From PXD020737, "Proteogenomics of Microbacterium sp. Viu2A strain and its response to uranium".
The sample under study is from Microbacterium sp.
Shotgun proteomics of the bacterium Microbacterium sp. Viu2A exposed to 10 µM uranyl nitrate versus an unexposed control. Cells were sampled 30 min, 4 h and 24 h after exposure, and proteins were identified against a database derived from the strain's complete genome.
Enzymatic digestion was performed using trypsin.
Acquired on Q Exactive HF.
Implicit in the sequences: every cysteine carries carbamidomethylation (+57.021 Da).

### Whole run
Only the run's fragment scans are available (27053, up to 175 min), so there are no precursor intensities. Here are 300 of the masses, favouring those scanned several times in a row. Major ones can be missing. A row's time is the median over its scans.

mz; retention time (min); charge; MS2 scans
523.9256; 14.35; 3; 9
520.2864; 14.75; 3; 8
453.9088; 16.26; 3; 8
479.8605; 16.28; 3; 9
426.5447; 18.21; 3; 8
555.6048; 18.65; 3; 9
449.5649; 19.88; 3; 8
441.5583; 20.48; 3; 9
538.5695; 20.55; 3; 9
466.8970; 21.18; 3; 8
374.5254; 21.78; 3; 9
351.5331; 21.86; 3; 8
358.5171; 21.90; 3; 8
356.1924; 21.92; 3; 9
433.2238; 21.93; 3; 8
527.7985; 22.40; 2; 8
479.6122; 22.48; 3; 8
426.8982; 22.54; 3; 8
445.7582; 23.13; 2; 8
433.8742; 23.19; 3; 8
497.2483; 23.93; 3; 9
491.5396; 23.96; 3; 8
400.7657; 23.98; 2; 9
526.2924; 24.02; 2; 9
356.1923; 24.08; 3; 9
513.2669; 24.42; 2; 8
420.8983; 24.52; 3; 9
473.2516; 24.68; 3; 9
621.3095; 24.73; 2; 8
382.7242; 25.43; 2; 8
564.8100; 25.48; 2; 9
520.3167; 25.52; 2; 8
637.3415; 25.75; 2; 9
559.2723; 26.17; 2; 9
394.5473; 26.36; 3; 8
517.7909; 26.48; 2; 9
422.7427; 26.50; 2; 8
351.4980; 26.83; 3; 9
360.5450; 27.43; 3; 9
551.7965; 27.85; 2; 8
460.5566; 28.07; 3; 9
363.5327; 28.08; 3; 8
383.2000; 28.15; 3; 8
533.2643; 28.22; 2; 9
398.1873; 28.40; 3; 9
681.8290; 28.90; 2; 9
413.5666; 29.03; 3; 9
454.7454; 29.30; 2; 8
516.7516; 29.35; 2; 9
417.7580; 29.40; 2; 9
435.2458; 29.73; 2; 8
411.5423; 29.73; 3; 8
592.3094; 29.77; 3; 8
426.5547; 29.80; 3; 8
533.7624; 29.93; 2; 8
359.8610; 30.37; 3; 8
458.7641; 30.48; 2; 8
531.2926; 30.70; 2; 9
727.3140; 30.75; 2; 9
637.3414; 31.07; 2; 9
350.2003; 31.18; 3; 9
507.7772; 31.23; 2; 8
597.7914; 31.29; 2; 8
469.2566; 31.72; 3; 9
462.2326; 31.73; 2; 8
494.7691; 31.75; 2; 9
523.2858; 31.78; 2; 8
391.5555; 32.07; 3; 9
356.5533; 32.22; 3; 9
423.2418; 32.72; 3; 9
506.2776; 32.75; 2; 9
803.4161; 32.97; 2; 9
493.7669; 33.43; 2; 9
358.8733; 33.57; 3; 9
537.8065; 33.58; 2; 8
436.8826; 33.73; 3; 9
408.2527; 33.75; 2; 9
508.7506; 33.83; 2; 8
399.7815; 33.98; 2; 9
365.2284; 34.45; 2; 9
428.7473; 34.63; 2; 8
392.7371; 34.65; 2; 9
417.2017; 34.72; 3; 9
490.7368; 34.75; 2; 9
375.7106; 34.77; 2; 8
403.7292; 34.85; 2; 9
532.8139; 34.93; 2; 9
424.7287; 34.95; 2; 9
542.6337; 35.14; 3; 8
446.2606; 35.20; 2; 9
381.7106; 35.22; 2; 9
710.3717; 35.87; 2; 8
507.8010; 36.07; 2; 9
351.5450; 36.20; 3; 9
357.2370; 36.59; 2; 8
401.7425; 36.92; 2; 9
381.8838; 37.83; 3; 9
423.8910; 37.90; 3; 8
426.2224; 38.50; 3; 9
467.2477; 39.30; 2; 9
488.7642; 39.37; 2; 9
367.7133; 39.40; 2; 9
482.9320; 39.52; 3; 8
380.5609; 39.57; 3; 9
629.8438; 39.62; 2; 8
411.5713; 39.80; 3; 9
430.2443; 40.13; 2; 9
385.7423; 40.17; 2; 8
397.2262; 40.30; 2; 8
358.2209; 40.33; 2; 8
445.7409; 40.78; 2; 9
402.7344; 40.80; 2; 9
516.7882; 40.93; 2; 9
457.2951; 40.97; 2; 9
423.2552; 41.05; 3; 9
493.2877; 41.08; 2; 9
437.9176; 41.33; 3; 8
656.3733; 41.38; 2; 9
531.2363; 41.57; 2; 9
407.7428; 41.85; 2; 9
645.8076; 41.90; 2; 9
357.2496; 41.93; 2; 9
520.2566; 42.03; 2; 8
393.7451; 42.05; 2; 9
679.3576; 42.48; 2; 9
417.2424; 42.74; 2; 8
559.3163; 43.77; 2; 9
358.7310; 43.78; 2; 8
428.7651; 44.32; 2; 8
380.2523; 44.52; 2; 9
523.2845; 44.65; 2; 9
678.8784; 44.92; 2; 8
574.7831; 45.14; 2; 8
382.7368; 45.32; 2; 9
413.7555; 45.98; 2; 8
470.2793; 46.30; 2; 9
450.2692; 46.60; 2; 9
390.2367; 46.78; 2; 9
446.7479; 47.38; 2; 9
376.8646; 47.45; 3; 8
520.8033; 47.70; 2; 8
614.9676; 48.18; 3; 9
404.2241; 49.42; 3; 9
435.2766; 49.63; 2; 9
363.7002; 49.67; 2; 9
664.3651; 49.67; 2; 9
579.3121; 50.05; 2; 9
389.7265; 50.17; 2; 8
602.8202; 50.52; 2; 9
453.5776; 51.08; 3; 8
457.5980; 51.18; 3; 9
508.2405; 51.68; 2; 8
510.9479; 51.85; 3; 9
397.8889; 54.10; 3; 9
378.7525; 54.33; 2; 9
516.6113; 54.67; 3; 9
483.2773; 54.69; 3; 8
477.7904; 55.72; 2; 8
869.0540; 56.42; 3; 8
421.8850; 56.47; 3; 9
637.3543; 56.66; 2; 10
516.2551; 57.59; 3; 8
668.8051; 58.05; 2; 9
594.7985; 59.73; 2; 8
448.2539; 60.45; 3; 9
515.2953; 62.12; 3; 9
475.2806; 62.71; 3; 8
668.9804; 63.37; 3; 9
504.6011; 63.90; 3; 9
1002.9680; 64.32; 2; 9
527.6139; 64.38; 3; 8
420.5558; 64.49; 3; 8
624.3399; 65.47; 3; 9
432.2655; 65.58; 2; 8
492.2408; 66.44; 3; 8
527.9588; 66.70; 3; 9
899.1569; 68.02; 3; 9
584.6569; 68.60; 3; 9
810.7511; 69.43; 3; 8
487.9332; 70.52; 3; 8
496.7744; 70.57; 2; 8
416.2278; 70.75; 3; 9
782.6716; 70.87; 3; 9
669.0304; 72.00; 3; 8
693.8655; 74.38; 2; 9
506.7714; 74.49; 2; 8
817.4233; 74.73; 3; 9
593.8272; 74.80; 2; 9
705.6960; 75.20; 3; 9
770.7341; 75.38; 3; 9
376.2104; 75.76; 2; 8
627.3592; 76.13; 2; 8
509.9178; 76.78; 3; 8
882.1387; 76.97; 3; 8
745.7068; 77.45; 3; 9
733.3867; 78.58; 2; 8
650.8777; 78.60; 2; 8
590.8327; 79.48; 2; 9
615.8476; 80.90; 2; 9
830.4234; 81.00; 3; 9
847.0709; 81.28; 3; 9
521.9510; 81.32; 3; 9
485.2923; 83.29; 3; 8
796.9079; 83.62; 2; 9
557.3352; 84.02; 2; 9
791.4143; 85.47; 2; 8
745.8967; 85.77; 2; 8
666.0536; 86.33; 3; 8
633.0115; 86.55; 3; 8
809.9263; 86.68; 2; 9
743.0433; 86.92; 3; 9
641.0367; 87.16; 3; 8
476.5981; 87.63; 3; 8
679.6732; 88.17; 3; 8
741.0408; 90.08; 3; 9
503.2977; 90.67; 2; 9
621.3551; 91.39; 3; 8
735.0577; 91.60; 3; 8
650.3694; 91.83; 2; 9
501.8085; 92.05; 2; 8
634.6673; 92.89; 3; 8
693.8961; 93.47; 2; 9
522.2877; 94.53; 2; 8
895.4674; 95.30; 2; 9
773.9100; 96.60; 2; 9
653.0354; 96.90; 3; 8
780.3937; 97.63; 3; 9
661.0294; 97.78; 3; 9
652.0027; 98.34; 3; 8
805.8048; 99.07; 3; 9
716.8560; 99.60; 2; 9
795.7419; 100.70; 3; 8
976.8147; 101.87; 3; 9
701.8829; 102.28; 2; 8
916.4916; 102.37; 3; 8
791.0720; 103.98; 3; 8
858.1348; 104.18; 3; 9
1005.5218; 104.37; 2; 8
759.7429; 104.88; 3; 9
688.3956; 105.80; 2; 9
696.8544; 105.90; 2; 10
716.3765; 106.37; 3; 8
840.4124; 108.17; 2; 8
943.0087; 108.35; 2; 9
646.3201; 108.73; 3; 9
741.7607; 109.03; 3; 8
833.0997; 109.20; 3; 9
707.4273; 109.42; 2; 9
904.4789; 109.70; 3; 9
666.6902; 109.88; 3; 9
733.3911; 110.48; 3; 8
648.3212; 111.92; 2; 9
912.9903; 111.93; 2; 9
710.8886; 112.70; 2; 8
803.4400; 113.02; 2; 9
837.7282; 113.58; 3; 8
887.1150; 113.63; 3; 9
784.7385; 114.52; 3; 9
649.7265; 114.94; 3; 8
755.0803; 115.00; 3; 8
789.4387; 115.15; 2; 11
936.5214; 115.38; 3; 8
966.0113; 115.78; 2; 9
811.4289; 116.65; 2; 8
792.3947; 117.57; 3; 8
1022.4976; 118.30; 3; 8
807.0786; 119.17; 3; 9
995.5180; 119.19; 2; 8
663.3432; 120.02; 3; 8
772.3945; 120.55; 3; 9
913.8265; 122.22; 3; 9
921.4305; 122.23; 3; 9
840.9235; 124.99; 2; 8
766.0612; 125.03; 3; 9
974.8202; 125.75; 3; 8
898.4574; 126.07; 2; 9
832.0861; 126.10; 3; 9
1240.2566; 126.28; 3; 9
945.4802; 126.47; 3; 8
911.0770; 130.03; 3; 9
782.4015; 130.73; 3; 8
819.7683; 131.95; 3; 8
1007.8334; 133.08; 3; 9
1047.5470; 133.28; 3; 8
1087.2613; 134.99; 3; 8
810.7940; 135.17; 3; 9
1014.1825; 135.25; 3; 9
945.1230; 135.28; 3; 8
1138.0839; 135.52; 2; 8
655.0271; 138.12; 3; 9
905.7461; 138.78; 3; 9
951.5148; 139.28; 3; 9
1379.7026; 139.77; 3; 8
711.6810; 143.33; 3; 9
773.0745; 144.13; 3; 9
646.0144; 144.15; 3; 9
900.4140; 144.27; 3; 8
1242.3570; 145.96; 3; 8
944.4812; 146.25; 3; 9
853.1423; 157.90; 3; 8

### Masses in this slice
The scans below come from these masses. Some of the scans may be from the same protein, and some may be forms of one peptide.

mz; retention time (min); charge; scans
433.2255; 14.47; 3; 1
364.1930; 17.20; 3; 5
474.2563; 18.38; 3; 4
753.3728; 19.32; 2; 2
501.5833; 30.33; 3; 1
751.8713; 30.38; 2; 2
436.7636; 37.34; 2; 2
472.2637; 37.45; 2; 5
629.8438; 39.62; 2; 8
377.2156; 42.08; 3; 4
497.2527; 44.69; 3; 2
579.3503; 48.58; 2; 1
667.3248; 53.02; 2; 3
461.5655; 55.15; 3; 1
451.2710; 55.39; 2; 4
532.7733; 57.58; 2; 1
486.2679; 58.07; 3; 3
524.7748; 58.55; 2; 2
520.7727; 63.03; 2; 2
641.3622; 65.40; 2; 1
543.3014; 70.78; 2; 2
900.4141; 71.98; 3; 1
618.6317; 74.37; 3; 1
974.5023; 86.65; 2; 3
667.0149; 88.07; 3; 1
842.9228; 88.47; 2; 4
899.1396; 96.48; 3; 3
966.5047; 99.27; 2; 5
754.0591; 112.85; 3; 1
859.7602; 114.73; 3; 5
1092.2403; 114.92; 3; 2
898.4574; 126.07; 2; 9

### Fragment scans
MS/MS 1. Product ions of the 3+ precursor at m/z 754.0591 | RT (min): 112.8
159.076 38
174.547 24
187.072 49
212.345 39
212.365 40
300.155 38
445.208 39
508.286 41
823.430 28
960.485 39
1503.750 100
Matched peaks: 508.286 y4; 823.430 y7; 960.485 y8; 1503.750 y13; 187.072 b2; 300.155 b3; 159.076 a2; 445.208 internal PFAE
Possible peptides:
  DALTGVSLPFAEVHISDVYAR (confidence 90%)
Source protein: Type II 3-dehydroquinate dehydratase (aroQ, A0ACD4BAY3, Microbacterium maritypicum)

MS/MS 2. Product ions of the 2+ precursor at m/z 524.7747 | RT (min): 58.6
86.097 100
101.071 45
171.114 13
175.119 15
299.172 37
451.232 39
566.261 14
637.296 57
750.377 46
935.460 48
Matched peaks: 175.119 y1; 451.232 y3; 566.261 y4; 637.296 y5; 750.377 y6; 935.460 y8; 171.114 b2; 299.172 b3; 86.097 immonium L/I; 101.071 immonium Q
Possible peptides:
  IGQIADFER (confidence 99%)
Source protein: Ribose-5-phosphate isomerase (NMQ05_09360, A0ACD4B1J0, Microbacterium maritypicum)

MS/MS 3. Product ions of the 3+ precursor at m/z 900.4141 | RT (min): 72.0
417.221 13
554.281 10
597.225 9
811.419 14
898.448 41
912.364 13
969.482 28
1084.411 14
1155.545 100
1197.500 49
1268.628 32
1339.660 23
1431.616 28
Matched peaks: 417.221 y4; 554.281 y5; 811.419 y8; 898.448 y9; 969.482 y10; 1155.545 y12; 1268.628 y13; 1339.660 y14; 597.225 b5; 912.364 b8; 1084.411 b10; 1197.500 b11; 1431.616 b13
Possible peptides:
  SEDHQTDVDGLYAIGEASSGLHGANR (confidence 90%)
Source protein: FAD-binding protein (NMQ05_03100, A0ACD4B7N3, Microbacterium maritypicum)

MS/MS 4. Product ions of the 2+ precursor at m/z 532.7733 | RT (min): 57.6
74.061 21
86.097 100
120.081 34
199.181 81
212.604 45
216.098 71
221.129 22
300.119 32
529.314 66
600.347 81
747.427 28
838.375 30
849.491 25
Matched peaks: 529.314 y5; 600.347 y6; 747.427 y7; 300.119 b3-H2O; 74.061 immonium T; 86.097 immonium L/I; 120.081 immonium F
Possible peptides:
  DTTFASIPGR (confidence 90%)
Source protein: GntR family transcriptional regulator (F6W70_14580, A0AAD3X1N3, Microbacterium maritypicum)

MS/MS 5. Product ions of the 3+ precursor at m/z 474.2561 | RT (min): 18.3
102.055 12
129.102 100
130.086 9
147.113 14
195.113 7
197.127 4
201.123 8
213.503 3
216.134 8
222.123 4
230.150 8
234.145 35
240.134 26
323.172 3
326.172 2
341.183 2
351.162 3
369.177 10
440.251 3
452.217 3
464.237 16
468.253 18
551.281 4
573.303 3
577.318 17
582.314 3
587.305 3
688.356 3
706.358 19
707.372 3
Matched peaks: 147.113 y1; 234.145 y2; 464.237 y4; 577.318 y5; 706.358 y6; 468.253 y8++; 582.314 y10++; 587.305 b5; 129.102 y1-H2O; 130.086 y1-NH3; 216.134 y2-H2O; 688.356 y6-H2O; 573.303 y10-H2O++; 240.134 b2-H2O; 369.177 b3-H2O; 102.055 a1; 230.150 a2; 201.123 internal VT
Possible peptides:
  EKEVTKELTESK (confidence 99%)
Source protein: DUF937 domain-containing protein (F6W70_12470, A0AAD3ZY35, Microbacterium maritypicum)

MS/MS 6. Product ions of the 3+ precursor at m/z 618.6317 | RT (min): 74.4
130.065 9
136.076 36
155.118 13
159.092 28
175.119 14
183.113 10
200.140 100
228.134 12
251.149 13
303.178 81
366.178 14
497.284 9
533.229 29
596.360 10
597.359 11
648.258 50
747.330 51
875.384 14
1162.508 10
Matched peaks: 175.119 y1; 303.178 y2; 533.229 y4; 648.258 y5; 747.330 y6; 875.384 y7; 1162.508 y9; 228.134 b2; 200.140 a2; 366.178 internal IDH; 159.092 immonium W
Possible peptides:
  NIIDHVTWQVDDDQR (confidence 99%)
Source protein: ABC transporter ATP-binding protein (NMQ05_08180, A0ACD4BAW6, Microbacterium maritypicum)

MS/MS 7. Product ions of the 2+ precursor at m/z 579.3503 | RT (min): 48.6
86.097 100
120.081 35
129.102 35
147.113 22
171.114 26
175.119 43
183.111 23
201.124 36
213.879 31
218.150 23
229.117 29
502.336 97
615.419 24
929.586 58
Matched peaks: 175.119 y1; 502.336 y4; 615.419 y5; 929.586 y8; 229.117 b2; 201.124 a2; 171.114 internal VA; 86.097 immonium L/I
Possible peptides:
  EVADKITIIR (confidence 90%)
Source protein: ABC transporter ATP-binding protein (NMQ05_06235, A0ACD4B9D9, Microbacterium maritypicum)

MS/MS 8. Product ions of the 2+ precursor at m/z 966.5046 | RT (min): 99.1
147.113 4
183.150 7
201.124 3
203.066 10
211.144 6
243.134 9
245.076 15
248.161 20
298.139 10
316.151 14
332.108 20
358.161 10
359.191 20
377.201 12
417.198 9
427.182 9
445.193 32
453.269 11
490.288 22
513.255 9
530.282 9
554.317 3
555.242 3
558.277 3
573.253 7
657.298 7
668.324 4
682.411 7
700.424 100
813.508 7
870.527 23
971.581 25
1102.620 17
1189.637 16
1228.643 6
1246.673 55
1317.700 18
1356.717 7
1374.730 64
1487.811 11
Matched peaks: 147.113 y1; 248.161 y2; 377.201 y3; 490.288 y4; 700.424 y6; 813.508 y7; 870.527 y8; 971.581 y9; 1102.620 y10; 1246.673 y12; 1317.700 y13; 1374.730 y14; 1487.811 y15; 201.124 b2; 316.151 b3; 445.193 b4; 558.277 b5; 359.191 y3-H2O; 682.411 y6-H2O; 1356.717 y14-H2O; 298.139 b3-H2O; 427.182 b4-H2O; 668.324 b7-H2O; 417.198 a4; 530.282 a5; 183.150 internal LP-CO; 203.066 internal SD; 211.144 internal LP; 243.134 internal EL; 245.076 internal DE; 332.108 internal SDE; 358.161 internal DEL; 453.269 internal PIIE; 554.317 internal PIIET
Possible peptides:
  LSDELGAGSMTGLPIIETK (confidence 99%)
Source protein: F0F1 ATP synthase subunit alpha (atpA, A0ACD4B1R8, Microbacterium maritypicum)

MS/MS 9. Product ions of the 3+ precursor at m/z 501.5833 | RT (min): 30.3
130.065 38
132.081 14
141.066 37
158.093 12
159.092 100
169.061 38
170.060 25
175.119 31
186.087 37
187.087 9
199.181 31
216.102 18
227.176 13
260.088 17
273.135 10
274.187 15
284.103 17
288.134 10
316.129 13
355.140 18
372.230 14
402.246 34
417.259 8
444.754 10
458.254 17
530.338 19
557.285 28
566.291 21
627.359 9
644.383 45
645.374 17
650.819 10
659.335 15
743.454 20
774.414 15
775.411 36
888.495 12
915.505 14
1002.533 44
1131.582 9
Matched peaks: 175.119 y1; 274.187 y2; 402.246 y3; 530.338 y4; 644.383 y5; 743.454 y6; 372.230 y6++; 915.505 y8; 458.254 y8++; 1002.533 y9; 1131.582 y10; 566.291 y10++; 659.335 y11++; 186.087 b2; 627.359 y5-NH3; 557.285 y10-H2O++; 650.819 y11-NH3++; 169.061 b2-NH3; 355.140 b3-NH3; 158.093 a2; 260.088 internal SGD; 288.134 internal WE-CO; 316.129 internal WE; 159.092 immonium W
Possible peptides:
  ANWESGDVNKQVR (confidence 99%)
Source protein: F0F1 ATP synthase subunit alpha (atpA, A0ACD4B1R8, Microbacterium maritypicum)

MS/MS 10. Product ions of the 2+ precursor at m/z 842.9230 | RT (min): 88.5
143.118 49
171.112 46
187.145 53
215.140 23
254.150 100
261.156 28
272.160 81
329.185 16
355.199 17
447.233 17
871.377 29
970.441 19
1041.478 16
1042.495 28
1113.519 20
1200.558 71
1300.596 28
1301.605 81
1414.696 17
Matched peaks: 261.156 y2; 447.233 y3; 871.377 y6; 970.441 y7; 1041.478 y8; 1300.596 y11; 171.112 b2; 272.160 b3; 254.150 b3-H2O; 143.118 a2; 187.145 internal IT-CO; 215.140 internal IT
Possible peptides:
  GITITSAAVTCYWNK (confidence 99%)
Source protein: Elongation factor G (fusA, A0A4Y4B0X9, Microbacterium maritypicum)

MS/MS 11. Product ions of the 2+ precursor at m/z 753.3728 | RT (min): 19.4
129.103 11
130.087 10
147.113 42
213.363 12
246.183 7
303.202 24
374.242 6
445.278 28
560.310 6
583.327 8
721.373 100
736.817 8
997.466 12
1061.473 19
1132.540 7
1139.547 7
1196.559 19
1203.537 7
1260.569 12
Matched peaks: 147.113 y1; 246.183 y2; 303.202 y3; 374.242 y4; 445.278 y5; 560.310 y6; 583.327 b5; 1061.473 b9; 1203.537 b11; 1260.569 b12; 129.103 y1-H2O; 130.087 y1-NH3; 1139.547 b11-CH4SO; 721.373 precursor-CH4SO++
Possible peptides:
  RGQIQSM(ox)EDAAGVK (confidence 99%)
Source protein: Elongation factor G (fusA, A0A4Y4B0X9, Microbacterium maritypicum)

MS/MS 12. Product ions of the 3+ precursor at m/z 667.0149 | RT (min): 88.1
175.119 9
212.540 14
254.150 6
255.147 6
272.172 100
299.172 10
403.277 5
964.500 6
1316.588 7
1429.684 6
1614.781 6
Matched peaks: 175.119 y1; 272.172 y2; 299.172 b3; 255.147 y2-NH3
Possible peptides:
  IGQIADFERDGSLLPDPR (confidence 60%)
Source protein: Ribose-5-phosphate isomerase (NMQ05_09360, A0ACD4B1J0, Microbacterium maritypicum), if the peptide is right

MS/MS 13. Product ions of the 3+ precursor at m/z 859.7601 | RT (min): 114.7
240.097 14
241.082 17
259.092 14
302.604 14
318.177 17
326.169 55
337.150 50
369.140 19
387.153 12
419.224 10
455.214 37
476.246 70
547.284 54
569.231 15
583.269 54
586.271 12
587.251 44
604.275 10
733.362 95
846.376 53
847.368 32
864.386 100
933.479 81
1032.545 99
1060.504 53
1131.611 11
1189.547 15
Matched peaks: 318.177 y3; 419.224 y4; 476.246 y5; 547.284 y6; 733.362 y7; 933.479 y9; 1032.545 y10; 1131.611 y11; 604.275 b5; 864.386 b7; 1060.504 b9; 1189.547 b10; 337.150 b3-NH3; 587.251 b5-NH3; 846.376 b7-H2O; 847.368 b7-NH3; 241.082 internal EE-H2O; 259.092 internal EE; 326.169 internal PVE; 369.140 internal EEQ-H2O; 387.153 internal EEQ; 455.214 internal PVEE; 583.269 internal PVEEQ
Possible peptides:
  QPQYSPYPVEEQVVSIWAGTNGK (confidence 99%)
Source protein: F0F1 ATP synthase subunit alpha (atpA, A0ACD4B1R8, Microbacterium maritypicum)

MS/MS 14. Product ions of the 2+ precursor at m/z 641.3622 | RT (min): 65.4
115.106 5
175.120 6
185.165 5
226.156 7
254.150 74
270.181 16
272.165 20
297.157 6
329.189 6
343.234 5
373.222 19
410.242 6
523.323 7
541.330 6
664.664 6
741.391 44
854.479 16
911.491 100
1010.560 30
Matched peaks: 175.120 y1; 373.222 y3; 741.391 y7; 854.479 y8; 911.491 y9; 272.165 b3; 541.330 b6; 1010.560 b11; 254.150 b3-H2O; 410.242 b5-H2O; 523.323 b6-H2O; 270.181 internal IVG
Possible peptides:
  GTIVGIVPGDTPR (confidence 99%)
Source protein: ABC transporter ATP-binding protein (NMQ05_06235, A0ACD4B9D9, Microbacterium maritypicum)

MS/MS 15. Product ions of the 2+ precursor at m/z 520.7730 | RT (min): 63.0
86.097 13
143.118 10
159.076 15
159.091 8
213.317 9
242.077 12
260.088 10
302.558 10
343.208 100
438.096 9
Matched peaks: 343.208 y3; 260.088 b3; 242.077 b3-H2O; 86.097 immonium L/I
Possible peptides:
  DGSLLPDPRA (confidence 60%)
Source protein: Ribose-5-phosphate isomerase (NMQ05_09360, A0ACD4B1J0, Microbacterium maritypicum), if the peptide is right

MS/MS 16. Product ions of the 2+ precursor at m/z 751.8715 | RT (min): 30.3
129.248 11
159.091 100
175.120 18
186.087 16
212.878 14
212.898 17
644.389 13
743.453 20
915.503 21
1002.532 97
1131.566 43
Same neutral mass as scan 9, at another charge and at about the same time. Shared peaks include scan 9's b2, y1, y5, y6, y8, y9 and y10.
Matched peaks: 175.120 y1; 644.389 y5; 743.453 y6; 915.503 y8; 1002.532 y9; 1131.566 y10; 186.087 b2; 159.091 immonium W
Possible peptides:
  ANWESGDVNKQVR (confidence 99%)
Source protein: F0F1 ATP synthase subunit alpha (atpA, A0ACD4B1R8, Microbacterium maritypicum)

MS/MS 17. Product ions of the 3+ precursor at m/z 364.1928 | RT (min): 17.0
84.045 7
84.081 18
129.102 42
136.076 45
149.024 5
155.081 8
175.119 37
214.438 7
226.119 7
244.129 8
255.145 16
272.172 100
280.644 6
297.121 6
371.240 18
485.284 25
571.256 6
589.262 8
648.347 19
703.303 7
Matched peaks: 175.119 y1; 272.172 y2; 371.240 y3; 485.284 y4; 648.347 y5; 255.145 y2-NH3; 297.121 b3-H2O; 589.262 b5-NH3; 703.303 b6-NH3; 244.129 internal DK; 84.045 immonium Q-NH3; 84.081 immonium K-NH3; 136.076 immonium Y
Possible peptides:
  QADKYNVPR (confidence 99%)
Source protein: Elongation factor G (fusA, A0A4Y4B0X9, Microbacterium maritypicum)

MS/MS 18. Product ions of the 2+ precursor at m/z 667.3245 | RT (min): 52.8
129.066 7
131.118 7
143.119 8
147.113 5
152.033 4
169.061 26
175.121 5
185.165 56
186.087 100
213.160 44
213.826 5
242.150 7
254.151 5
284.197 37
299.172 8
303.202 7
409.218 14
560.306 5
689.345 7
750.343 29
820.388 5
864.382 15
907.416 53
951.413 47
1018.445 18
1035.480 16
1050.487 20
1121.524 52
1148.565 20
Compared with scan 11, the neutral mass is about 172.10 Da lighter. Recurring here: that scan's y1, y3 and y6.
Matched peaks: 147.113 y1; 303.202 y3; 560.306 y6; 689.345 y7; 820.388 y8; 907.416 y9; 1035.480 y10; 1148.565 y11; 186.087 b2; 299.172 b3; 1018.445 y10-NH3; 169.061 b2-NH3; 409.218 b4-H2O; 129.066 internal AG; 242.150 internal QI
Possible peptides:
  GQIQSMEDAAGVK (confidence 99%)
Source protein: Elongation factor G (fusA, A0A4Y4B0X9, Microbacterium maritypicum)
Probable co-eluting peptide: VIAVSNPEDAYR [z=2] - 175.121 y1; 213.160 b2; 284.197 b3; 750.343 y6; 864.382 y7; 951.413 y8; 1050.487 y9; 1121.524 y10

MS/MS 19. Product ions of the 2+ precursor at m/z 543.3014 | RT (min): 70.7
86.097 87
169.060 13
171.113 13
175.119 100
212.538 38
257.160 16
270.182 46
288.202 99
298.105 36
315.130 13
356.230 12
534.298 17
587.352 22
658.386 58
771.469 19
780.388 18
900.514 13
Matched peaks: 175.119 y1; 288.202 y2; 587.352 y5; 658.386 y6; 771.469 y7; 900.514 y8; 315.130 b3; 169.060 b2-NH3; 298.105 b3-NH3; 780.388 b8-H2O; 534.298 precursor-H2O++; 86.097 immonium L/I
Possible peptides:
  QGELAALDLR (confidence 99%)
Source protein: Pyridoxal phosphate homeostasis protein (MLI01_10810, A0A4Y4B3K5, Microbacterium maritypicum)

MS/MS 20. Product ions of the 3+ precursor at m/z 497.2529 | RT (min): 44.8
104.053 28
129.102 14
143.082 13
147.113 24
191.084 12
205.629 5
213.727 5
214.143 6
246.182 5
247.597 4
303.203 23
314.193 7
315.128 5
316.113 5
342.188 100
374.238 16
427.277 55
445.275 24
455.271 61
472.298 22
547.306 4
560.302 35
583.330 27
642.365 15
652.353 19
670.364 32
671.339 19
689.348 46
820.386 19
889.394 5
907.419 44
Compared with scan 11, the neutral mass is about 15.99 Da lighter. Shared peaks include scan 11's b5, y1, y2, y3, y4, y5 and y6.
Matched peaks: 147.113 y1; 246.182 y2; 303.203 y3; 374.238 y4; 445.275 y5; 560.302 y6; 689.348 y7; 820.386 y8; 907.419 y9; 342.188 b3; 455.271 b4; 583.330 b5; 670.364 b6; 129.102 y1-H2O; 671.339 y7-H2O; 652.353 b6-H2O; 314.193 a3; 427.277 a4; 642.365 a6; 143.082 internal AA; 315.128 internal DAAG; 316.113 internal EDA; 104.053 immonium M
Possible peptides:
  RGQIQSMEDAAGVK (confidence 99%)
Source protein: Elongation factor G (fusA, A0A4Y4B0X9, Microbacterium maritypicum)

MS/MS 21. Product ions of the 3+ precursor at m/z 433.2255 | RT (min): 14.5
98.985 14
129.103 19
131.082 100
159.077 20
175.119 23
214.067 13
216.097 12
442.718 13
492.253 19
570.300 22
Matched peaks: 175.119 y1; 442.718 y7++; 492.253 y8++; 570.300 y10++; 159.077 b2; 216.097 b3; 131.082 a2
Possible peptides:
  SAGVVHSVDRDR (confidence 90%)
Source protein: Pyridoxal phosphate homeostasis protein (MLI01_10810, A0A4Y4B3K5, Microbacterium maritypicum)

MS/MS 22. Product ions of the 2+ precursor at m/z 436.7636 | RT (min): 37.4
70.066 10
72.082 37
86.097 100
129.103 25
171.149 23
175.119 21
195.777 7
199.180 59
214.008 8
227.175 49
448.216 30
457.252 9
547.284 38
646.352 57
Matched peaks: 175.119 y1; 448.216 y4; 547.284 y5; 646.352 y6; 227.175 b2; 199.180 a2; 72.082 immonium V; 86.097 immonium L/I
Possible peptides:
  ILVVASDR (confidence 85%)
  LLVVASDR (confidence 15%)
The I/L forms fit the peaks equally well.
Source protein: Phosphoribosylaminoimidazole-succinocarboxamide synthase (purC, A0A4Y4B7G7, Microbacterium maritypicum)

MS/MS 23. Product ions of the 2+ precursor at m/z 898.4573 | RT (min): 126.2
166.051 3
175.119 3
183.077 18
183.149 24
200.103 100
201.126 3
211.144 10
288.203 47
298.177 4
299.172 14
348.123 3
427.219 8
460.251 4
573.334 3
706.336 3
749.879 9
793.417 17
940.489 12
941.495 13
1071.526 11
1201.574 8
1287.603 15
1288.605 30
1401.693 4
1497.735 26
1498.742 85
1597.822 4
Matched peaks: 175.119 y1; 288.203 y2; 460.251 y4; 573.334 y5; 793.417 y7; 940.489 y8; 1071.526 y9; 1287.603 y11; 1497.735 y13; 200.103 b2; 299.172 b3; 183.077 b2-NH3; 183.149 internal PL-CO; 211.144 internal PL; 298.177 internal PLS; 348.123 internal SEM; 427.219 internal PLSE; 941.495 y8 13C
Possible peptides:
  AQVPLSEMFGYIGDLR (confidence 99%)
Source protein: Elongation factor G (fusA, A0A4Y4B0X9, Microbacterium maritypicum)

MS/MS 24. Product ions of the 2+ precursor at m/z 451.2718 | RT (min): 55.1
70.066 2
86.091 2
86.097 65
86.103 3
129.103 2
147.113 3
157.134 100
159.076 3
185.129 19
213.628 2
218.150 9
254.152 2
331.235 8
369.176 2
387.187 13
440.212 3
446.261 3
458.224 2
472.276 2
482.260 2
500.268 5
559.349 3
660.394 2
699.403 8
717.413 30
Matched peaks: 147.113 y1; 218.150 y2; 331.235 y3; 446.261 y4; 559.349 y5; 660.394 y6; 717.413 y7; 185.129 b2; 129.103 y1-H2O; 699.403 y7-H2O; 157.134 a2; 159.076 internal GT; 387.187 internal GTLD; 86.097 immonium L/I
Possible peptides:
  ALGTLDIAK (confidence 99%)
Source protein: ABC transporter ATP-binding protein (NMQ05_06235, A0ACD4B9D9, Microbacterium maritypicum)

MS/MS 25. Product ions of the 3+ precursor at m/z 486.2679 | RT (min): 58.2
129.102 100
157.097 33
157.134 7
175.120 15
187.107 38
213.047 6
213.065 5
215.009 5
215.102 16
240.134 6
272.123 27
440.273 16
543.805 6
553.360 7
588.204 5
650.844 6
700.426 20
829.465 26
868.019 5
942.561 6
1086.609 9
Matched peaks: 175.120 y1; 440.273 y3; 553.360 y4; 700.426 y5; 829.465 y6; 942.561 y7; 1086.609 y9; 543.805 y9++; 650.844 y11++; 157.097 b2; 272.123 b3; 129.102 a2; 187.107 internal VD-CO; 215.102 internal VD
Possible peptides:
  GVDVGSIEFIHKR (confidence 99%)
Source protein: ABC transporter ATP-binding protein (NMQ05_06235, A0ACD4B9D9, Microbacterium maritypicum)

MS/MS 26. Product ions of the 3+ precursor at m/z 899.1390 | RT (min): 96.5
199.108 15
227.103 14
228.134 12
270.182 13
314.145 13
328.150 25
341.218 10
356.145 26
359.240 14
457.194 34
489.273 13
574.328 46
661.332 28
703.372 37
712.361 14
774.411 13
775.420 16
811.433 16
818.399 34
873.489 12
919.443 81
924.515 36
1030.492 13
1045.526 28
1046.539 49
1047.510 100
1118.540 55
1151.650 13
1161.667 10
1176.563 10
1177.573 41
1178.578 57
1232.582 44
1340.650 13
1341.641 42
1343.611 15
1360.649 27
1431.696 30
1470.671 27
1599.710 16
Matched peaks: 359.240 y3; 574.328 y6; 703.372 y7; 818.399 y8; 919.443 y9; 1047.510 y10; 1118.540 y11; 1232.582 y12; 1360.649 y13; 1431.696 y14; 270.182 b3; 712.361 b8; 811.433 b9; 924.515 b10; 1151.650 b13; 1030.492 y10-NH3; 1343.611 y13-NH3; 228.134 internal GAV; 314.145 internal AQN; 341.218 internal GAVL
Possible peptides:
  VAVEQGGAVLLGGLAQNAQTDEGSAAIR (confidence 99%)
Source protein: DUF937 domain-containing protein (F6W70_12470, A0AAD3ZY35, Microbacterium maritypicum)
Probable co-eluting peptide: TPEEYMGDVIGDLNSR [z=2] - 199.108 b2; 328.150 b3; 457.194 b4; 774.411 y7; 1045.526 y10; 1176.563 y11

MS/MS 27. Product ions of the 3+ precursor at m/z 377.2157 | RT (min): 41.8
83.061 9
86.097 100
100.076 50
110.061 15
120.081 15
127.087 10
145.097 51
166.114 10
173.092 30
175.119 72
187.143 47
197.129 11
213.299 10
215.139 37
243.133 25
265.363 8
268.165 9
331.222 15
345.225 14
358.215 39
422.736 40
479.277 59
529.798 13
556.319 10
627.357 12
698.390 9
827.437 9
Matched peaks: 175.119 y1; 331.222 y2; 166.114 y2++; 358.215 y6++; 422.736 y7++; 479.277 y8++; 529.798 y9++; 173.092 b2; 556.319 y4-NH3; 627.357 y5-NH3; 698.390 y6-NH3; 827.437 y7-NH3; 268.165 b3-H2O; 145.097 a2; 187.143 internal TL-CO; 197.129 internal TL-H2O; 215.139 internal TL; 243.133 internal LE; 86.097 immonium L/I
Possible peptides:
  ATLEAALERR (confidence 99%)
Source protein: FAD-binding protein (NMQ05_03100, A0ACD4B7N3, Microbacterium maritypicum)

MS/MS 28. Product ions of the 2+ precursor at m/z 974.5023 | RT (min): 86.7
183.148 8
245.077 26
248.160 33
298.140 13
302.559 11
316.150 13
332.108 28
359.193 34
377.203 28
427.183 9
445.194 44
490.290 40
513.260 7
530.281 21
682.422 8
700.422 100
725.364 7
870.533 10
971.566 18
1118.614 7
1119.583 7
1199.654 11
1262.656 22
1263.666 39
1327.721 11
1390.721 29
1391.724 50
Relative to scan 8, this peptide measures about 16.00 Da heavier. Shared peaks include scan 8's b3, b4, y2, y3, y4, y6, y8 and y9. Shifted by that mass: scan 8's y10 to 1118.614, y12 to 1262.656, y14 to 1390.721.
Matched peaks: 248.160 y2; 377.203 y3; 490.290 y4; 700.422 y6; 870.533 y8; 971.566 y9; 1118.614 y10; 1262.656 y12; 1390.721 y14; 316.150 b3; 445.194 b4; 359.193 y3-H2O; 682.422 y6-H2O; 298.140 b3-H2O; 427.183 b4-H2O; 245.077 internal DE; 332.108 internal SDE
Possible peptides:
  LSDELGAGSM(ox)TGLPIIETK (confidence 99%)
Source protein: F0F1 ATP synthase subunit alpha (atpA, A0ACD4B1R8, Microbacterium maritypicum)

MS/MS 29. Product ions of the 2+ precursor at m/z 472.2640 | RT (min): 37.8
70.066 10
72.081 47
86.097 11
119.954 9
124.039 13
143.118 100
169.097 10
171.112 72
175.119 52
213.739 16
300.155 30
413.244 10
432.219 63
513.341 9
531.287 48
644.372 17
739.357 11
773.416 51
Matched peaks: 175.119 y1; 432.219 y4; 531.287 y5; 644.372 y6; 773.416 y7; 171.112 b2; 300.155 b3; 413.244 b4; 143.118 a2; 72.081 immonium V; 86.097 immonium L/I
Possible peptides:
  AVELVGAER (confidence 99%)
Source protein: Phosphoribosylaminoimidazole-succinocarboxamide synthase (purC, A0A4Y4B7G7, Microbacterium maritypicum)

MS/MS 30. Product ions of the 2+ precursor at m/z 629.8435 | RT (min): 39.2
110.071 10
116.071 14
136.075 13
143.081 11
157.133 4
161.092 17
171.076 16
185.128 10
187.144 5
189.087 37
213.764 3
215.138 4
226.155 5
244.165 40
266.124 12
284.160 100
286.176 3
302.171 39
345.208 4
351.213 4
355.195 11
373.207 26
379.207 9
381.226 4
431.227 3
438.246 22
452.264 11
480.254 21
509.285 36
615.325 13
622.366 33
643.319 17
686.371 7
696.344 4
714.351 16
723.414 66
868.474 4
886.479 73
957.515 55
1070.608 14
Matched peaks: 244.165 y2; 381.226 y3; 438.246 y4; 509.285 y5; 622.366 y6; 723.414 y7; 886.479 y8; 957.515 y9; 1070.608 y10; 189.087 b2; 302.171 b3; 373.207 b4; 226.155 y2-H2O; 868.474 y8-H2O; 171.076 b2-H2O; 284.160 b3-H2O; 355.195 b4-H2O; 161.092 a2; 157.133 internal LA-CO; 185.128 internal LA; 187.144 internal TL-CO; 215.138 internal TL; 266.124 internal AGH; 286.176 internal TLA; 379.207 internal IAGH; 110.071 immonium H; 136.075 immonium Y
Possible peptides:
  STLAYTIAGHPK (confidence 99%)
Source protein: ABC transporter ATP-binding protein (sufC, A0A4Y4BCS2, Microbacterium maritypicum)

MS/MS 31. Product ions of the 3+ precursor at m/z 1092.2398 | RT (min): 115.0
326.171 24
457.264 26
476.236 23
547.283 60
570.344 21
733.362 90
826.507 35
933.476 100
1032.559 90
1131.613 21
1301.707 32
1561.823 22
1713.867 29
Against scan 13, the neutral mass is about 697.44 Da heavier. The peaks in common include scan 13's y6, y7, y9 and y11. Shifted by that mass: scan 13's b5 to 1301.707 (b11 here), b7 to 1561.823 (b13 here).
Matched peaks: 547.283 y6; 733.362 y7; 933.476 y9; 1131.613 y11; 1713.867 y16; 457.264 b4; 570.344 b5; 826.507 b7; 1301.707 b11; 1561.823 b13; 326.171 b3-H2O
Possible peptides:
  LTELLKQPQYSPYPVEEQVVSIWAGTNGK (confidence 90%)
Source protein: F0F1 ATP synthase subunit alpha (atpA, A0ACD4B1R8, Microbacterium maritypicum)

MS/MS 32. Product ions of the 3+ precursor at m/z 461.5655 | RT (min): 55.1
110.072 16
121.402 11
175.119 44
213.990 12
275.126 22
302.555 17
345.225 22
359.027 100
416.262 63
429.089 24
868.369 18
Matched peaks: 175.119 y1; 345.225 y3; 416.262 y4; 275.126 b2; 110.072 immonium H
Possible peptides:
  HHSYLDDVAAVR (confidence 90%)
Source protein: Type II 3-dehydroquinate dehydratase (aroQ, A0ACD4BAY3, Microbacterium maritypicum)

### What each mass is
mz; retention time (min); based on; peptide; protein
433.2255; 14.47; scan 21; SAGVVHSVDRDR; Pyridoxal phosphate homeostasis protein (A0A4Y4B3K5)
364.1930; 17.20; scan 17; QADKYNVPR; fusA
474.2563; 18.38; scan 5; EKEVTKELTESK; DUF937 domain-containing protein (A0AAD3ZY35)
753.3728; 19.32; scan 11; RGQIQSM(ox)EDAAGVK; fusA
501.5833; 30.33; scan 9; ANWESGDVNKQVR; atpA
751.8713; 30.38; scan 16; ANWESGDVNKQVR; atpA
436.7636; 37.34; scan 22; ILVVASDR; purC
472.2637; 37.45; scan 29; AVELVGAER; purC
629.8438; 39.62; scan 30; STLAYTIAGHPK; sufC
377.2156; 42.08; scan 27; ATLEAALERR; FAD-binding protein (A0ACD4B7N3)
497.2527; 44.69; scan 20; RGQIQSMEDAAGVK; fusA
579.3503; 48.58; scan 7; EVADKITIIR; ABC transporter ATP-binding protein (A0ACD4B9D9)
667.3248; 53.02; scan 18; GQIQSMEDAAGVK; fusA
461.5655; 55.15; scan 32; HHSYLDDVAAVR; aroQ
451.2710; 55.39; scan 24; ALGTLDIAK; ABC transporter ATP-binding protein (A0ACD4B9D9)
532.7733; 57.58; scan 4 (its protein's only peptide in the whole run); DTTFASIPGR; GntR family transcriptional regulator (A0AAD3X1N3) (rests on one peptide)
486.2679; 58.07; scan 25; GVDVGSIEFIHKR; ABC transporter ATP-binding protein (A0ACD4B9D9)
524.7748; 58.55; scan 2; IGQIADFER; Ribose-5-phosphate isomerase (A0ACD4B1J0)
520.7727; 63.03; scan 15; DGSLLPDPRA (uncertain); Ribose-5-phosphate isomerase (A0ACD4B1J0), if the peptide is right
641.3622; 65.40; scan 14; GTIVGIVPGDTPR; ABC transporter ATP-binding protein (A0ACD4B9D9)
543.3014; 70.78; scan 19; QGELAALDLR; Pyridoxal phosphate homeostasis protein (A0A4Y4B3K5)
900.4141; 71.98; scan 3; SEDHQTDVDGLYAIGEASSGLHGANR; FAD-binding protein (A0ACD4B7N3)
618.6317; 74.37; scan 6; NIIDHVTWQVDDDQR; ABC transporter ATP-binding protein (A0ACD4BAW6)
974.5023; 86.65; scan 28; LSDELGAGSM(ox)TGLPIIETK; atpA
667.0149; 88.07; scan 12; IGQIADFERDGSLLPDPR (uncertain); Ribose-5-phosphate isomerase (A0ACD4B1J0), if the peptide is right
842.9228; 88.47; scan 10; GITITSAAVTCYWNK; fusA
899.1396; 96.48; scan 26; VAVEQGGAVLLGGLAQNAQTDEGSAAIR; DUF937 domain-containing protein (A0AAD3ZY35)
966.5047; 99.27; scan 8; LSDELGAGSMTGLPIIETK; atpA
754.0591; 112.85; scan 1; DALTGVSLPFAEVHISDVYAR; aroQ
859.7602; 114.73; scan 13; QPQYSPYPVEEQVVSIWAGTNGK; atpA
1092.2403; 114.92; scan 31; LTELLKQPQYSPYPVEEQVVSIWAGTNGK; atpA
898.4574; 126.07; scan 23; AQVPLSEMFGYIGDLR; fusA

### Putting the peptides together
- Scans 1 and 32: 2 peptides of Type II 3-dehydroquinate dehydratase (aroQ, A0ACD4BAY3, Microbacterium maritypicum). These scans cover residues 88-108 and 113-124 of its 145 residues.
- Scans 3 and 27: 2 peptides of FAD-binding protein (NMQ05_03100, A0ACD4B7N3, Microbacterium maritypicum). These scans cover residues 361-386 and 510-519 of its 576 residues.
- Scans 5 and 26: 2 peptides of DUF937 domain-containing protein (F6W70_12470, A0AAD3ZY35, Microbacterium maritypicum). These scans cover residues 28-55 and 90-101 of its 198 residues.
- Scans 7, 14, 24 and 25: 4 peptides of ABC transporter ATP-binding protein (NMQ05_06235, A0ACD4B9D9, Microbacterium maritypicum). These scans cover residues 107-115, 204-213, 429-441 and 475-487 of its 504 residues.
- Scans 8, 9, 13, 16, 28 and 31: 4 peptides of F0F1 ATP synthase subunit alpha (atpA, A0ACD4B1R8, Microbacterium maritypicum). These scans cover residues 192-204, 316-334 and 428-456 of its 546 residues.
- Scans 10, 11, 17, 18, 20 and 23: 5 peptides of Elongation factor G (fusA, A0A4Y4B0X9, Microbacterium maritypicum). These scans cover residues 62-76, 124-132, 638-651 and 655-670 of its 704 residues.
- Scans 19 and 21: 2 peptides of Pyridoxal phosphate homeostasis protein (MLI01_10810, A0A4Y4B3K5, Microbacterium maritypicum). These scans cover residues 75-84 and 102-113 of its 235 residues.
- Scans 22 and 29: 2 peptides of Phosphoribosylaminoimidazole-succinocarboxamide synthase (purC, A0A4Y4B7G7, Microbacterium maritypicum). These scans cover residues 37-44 and 167-175 of its 292 residues.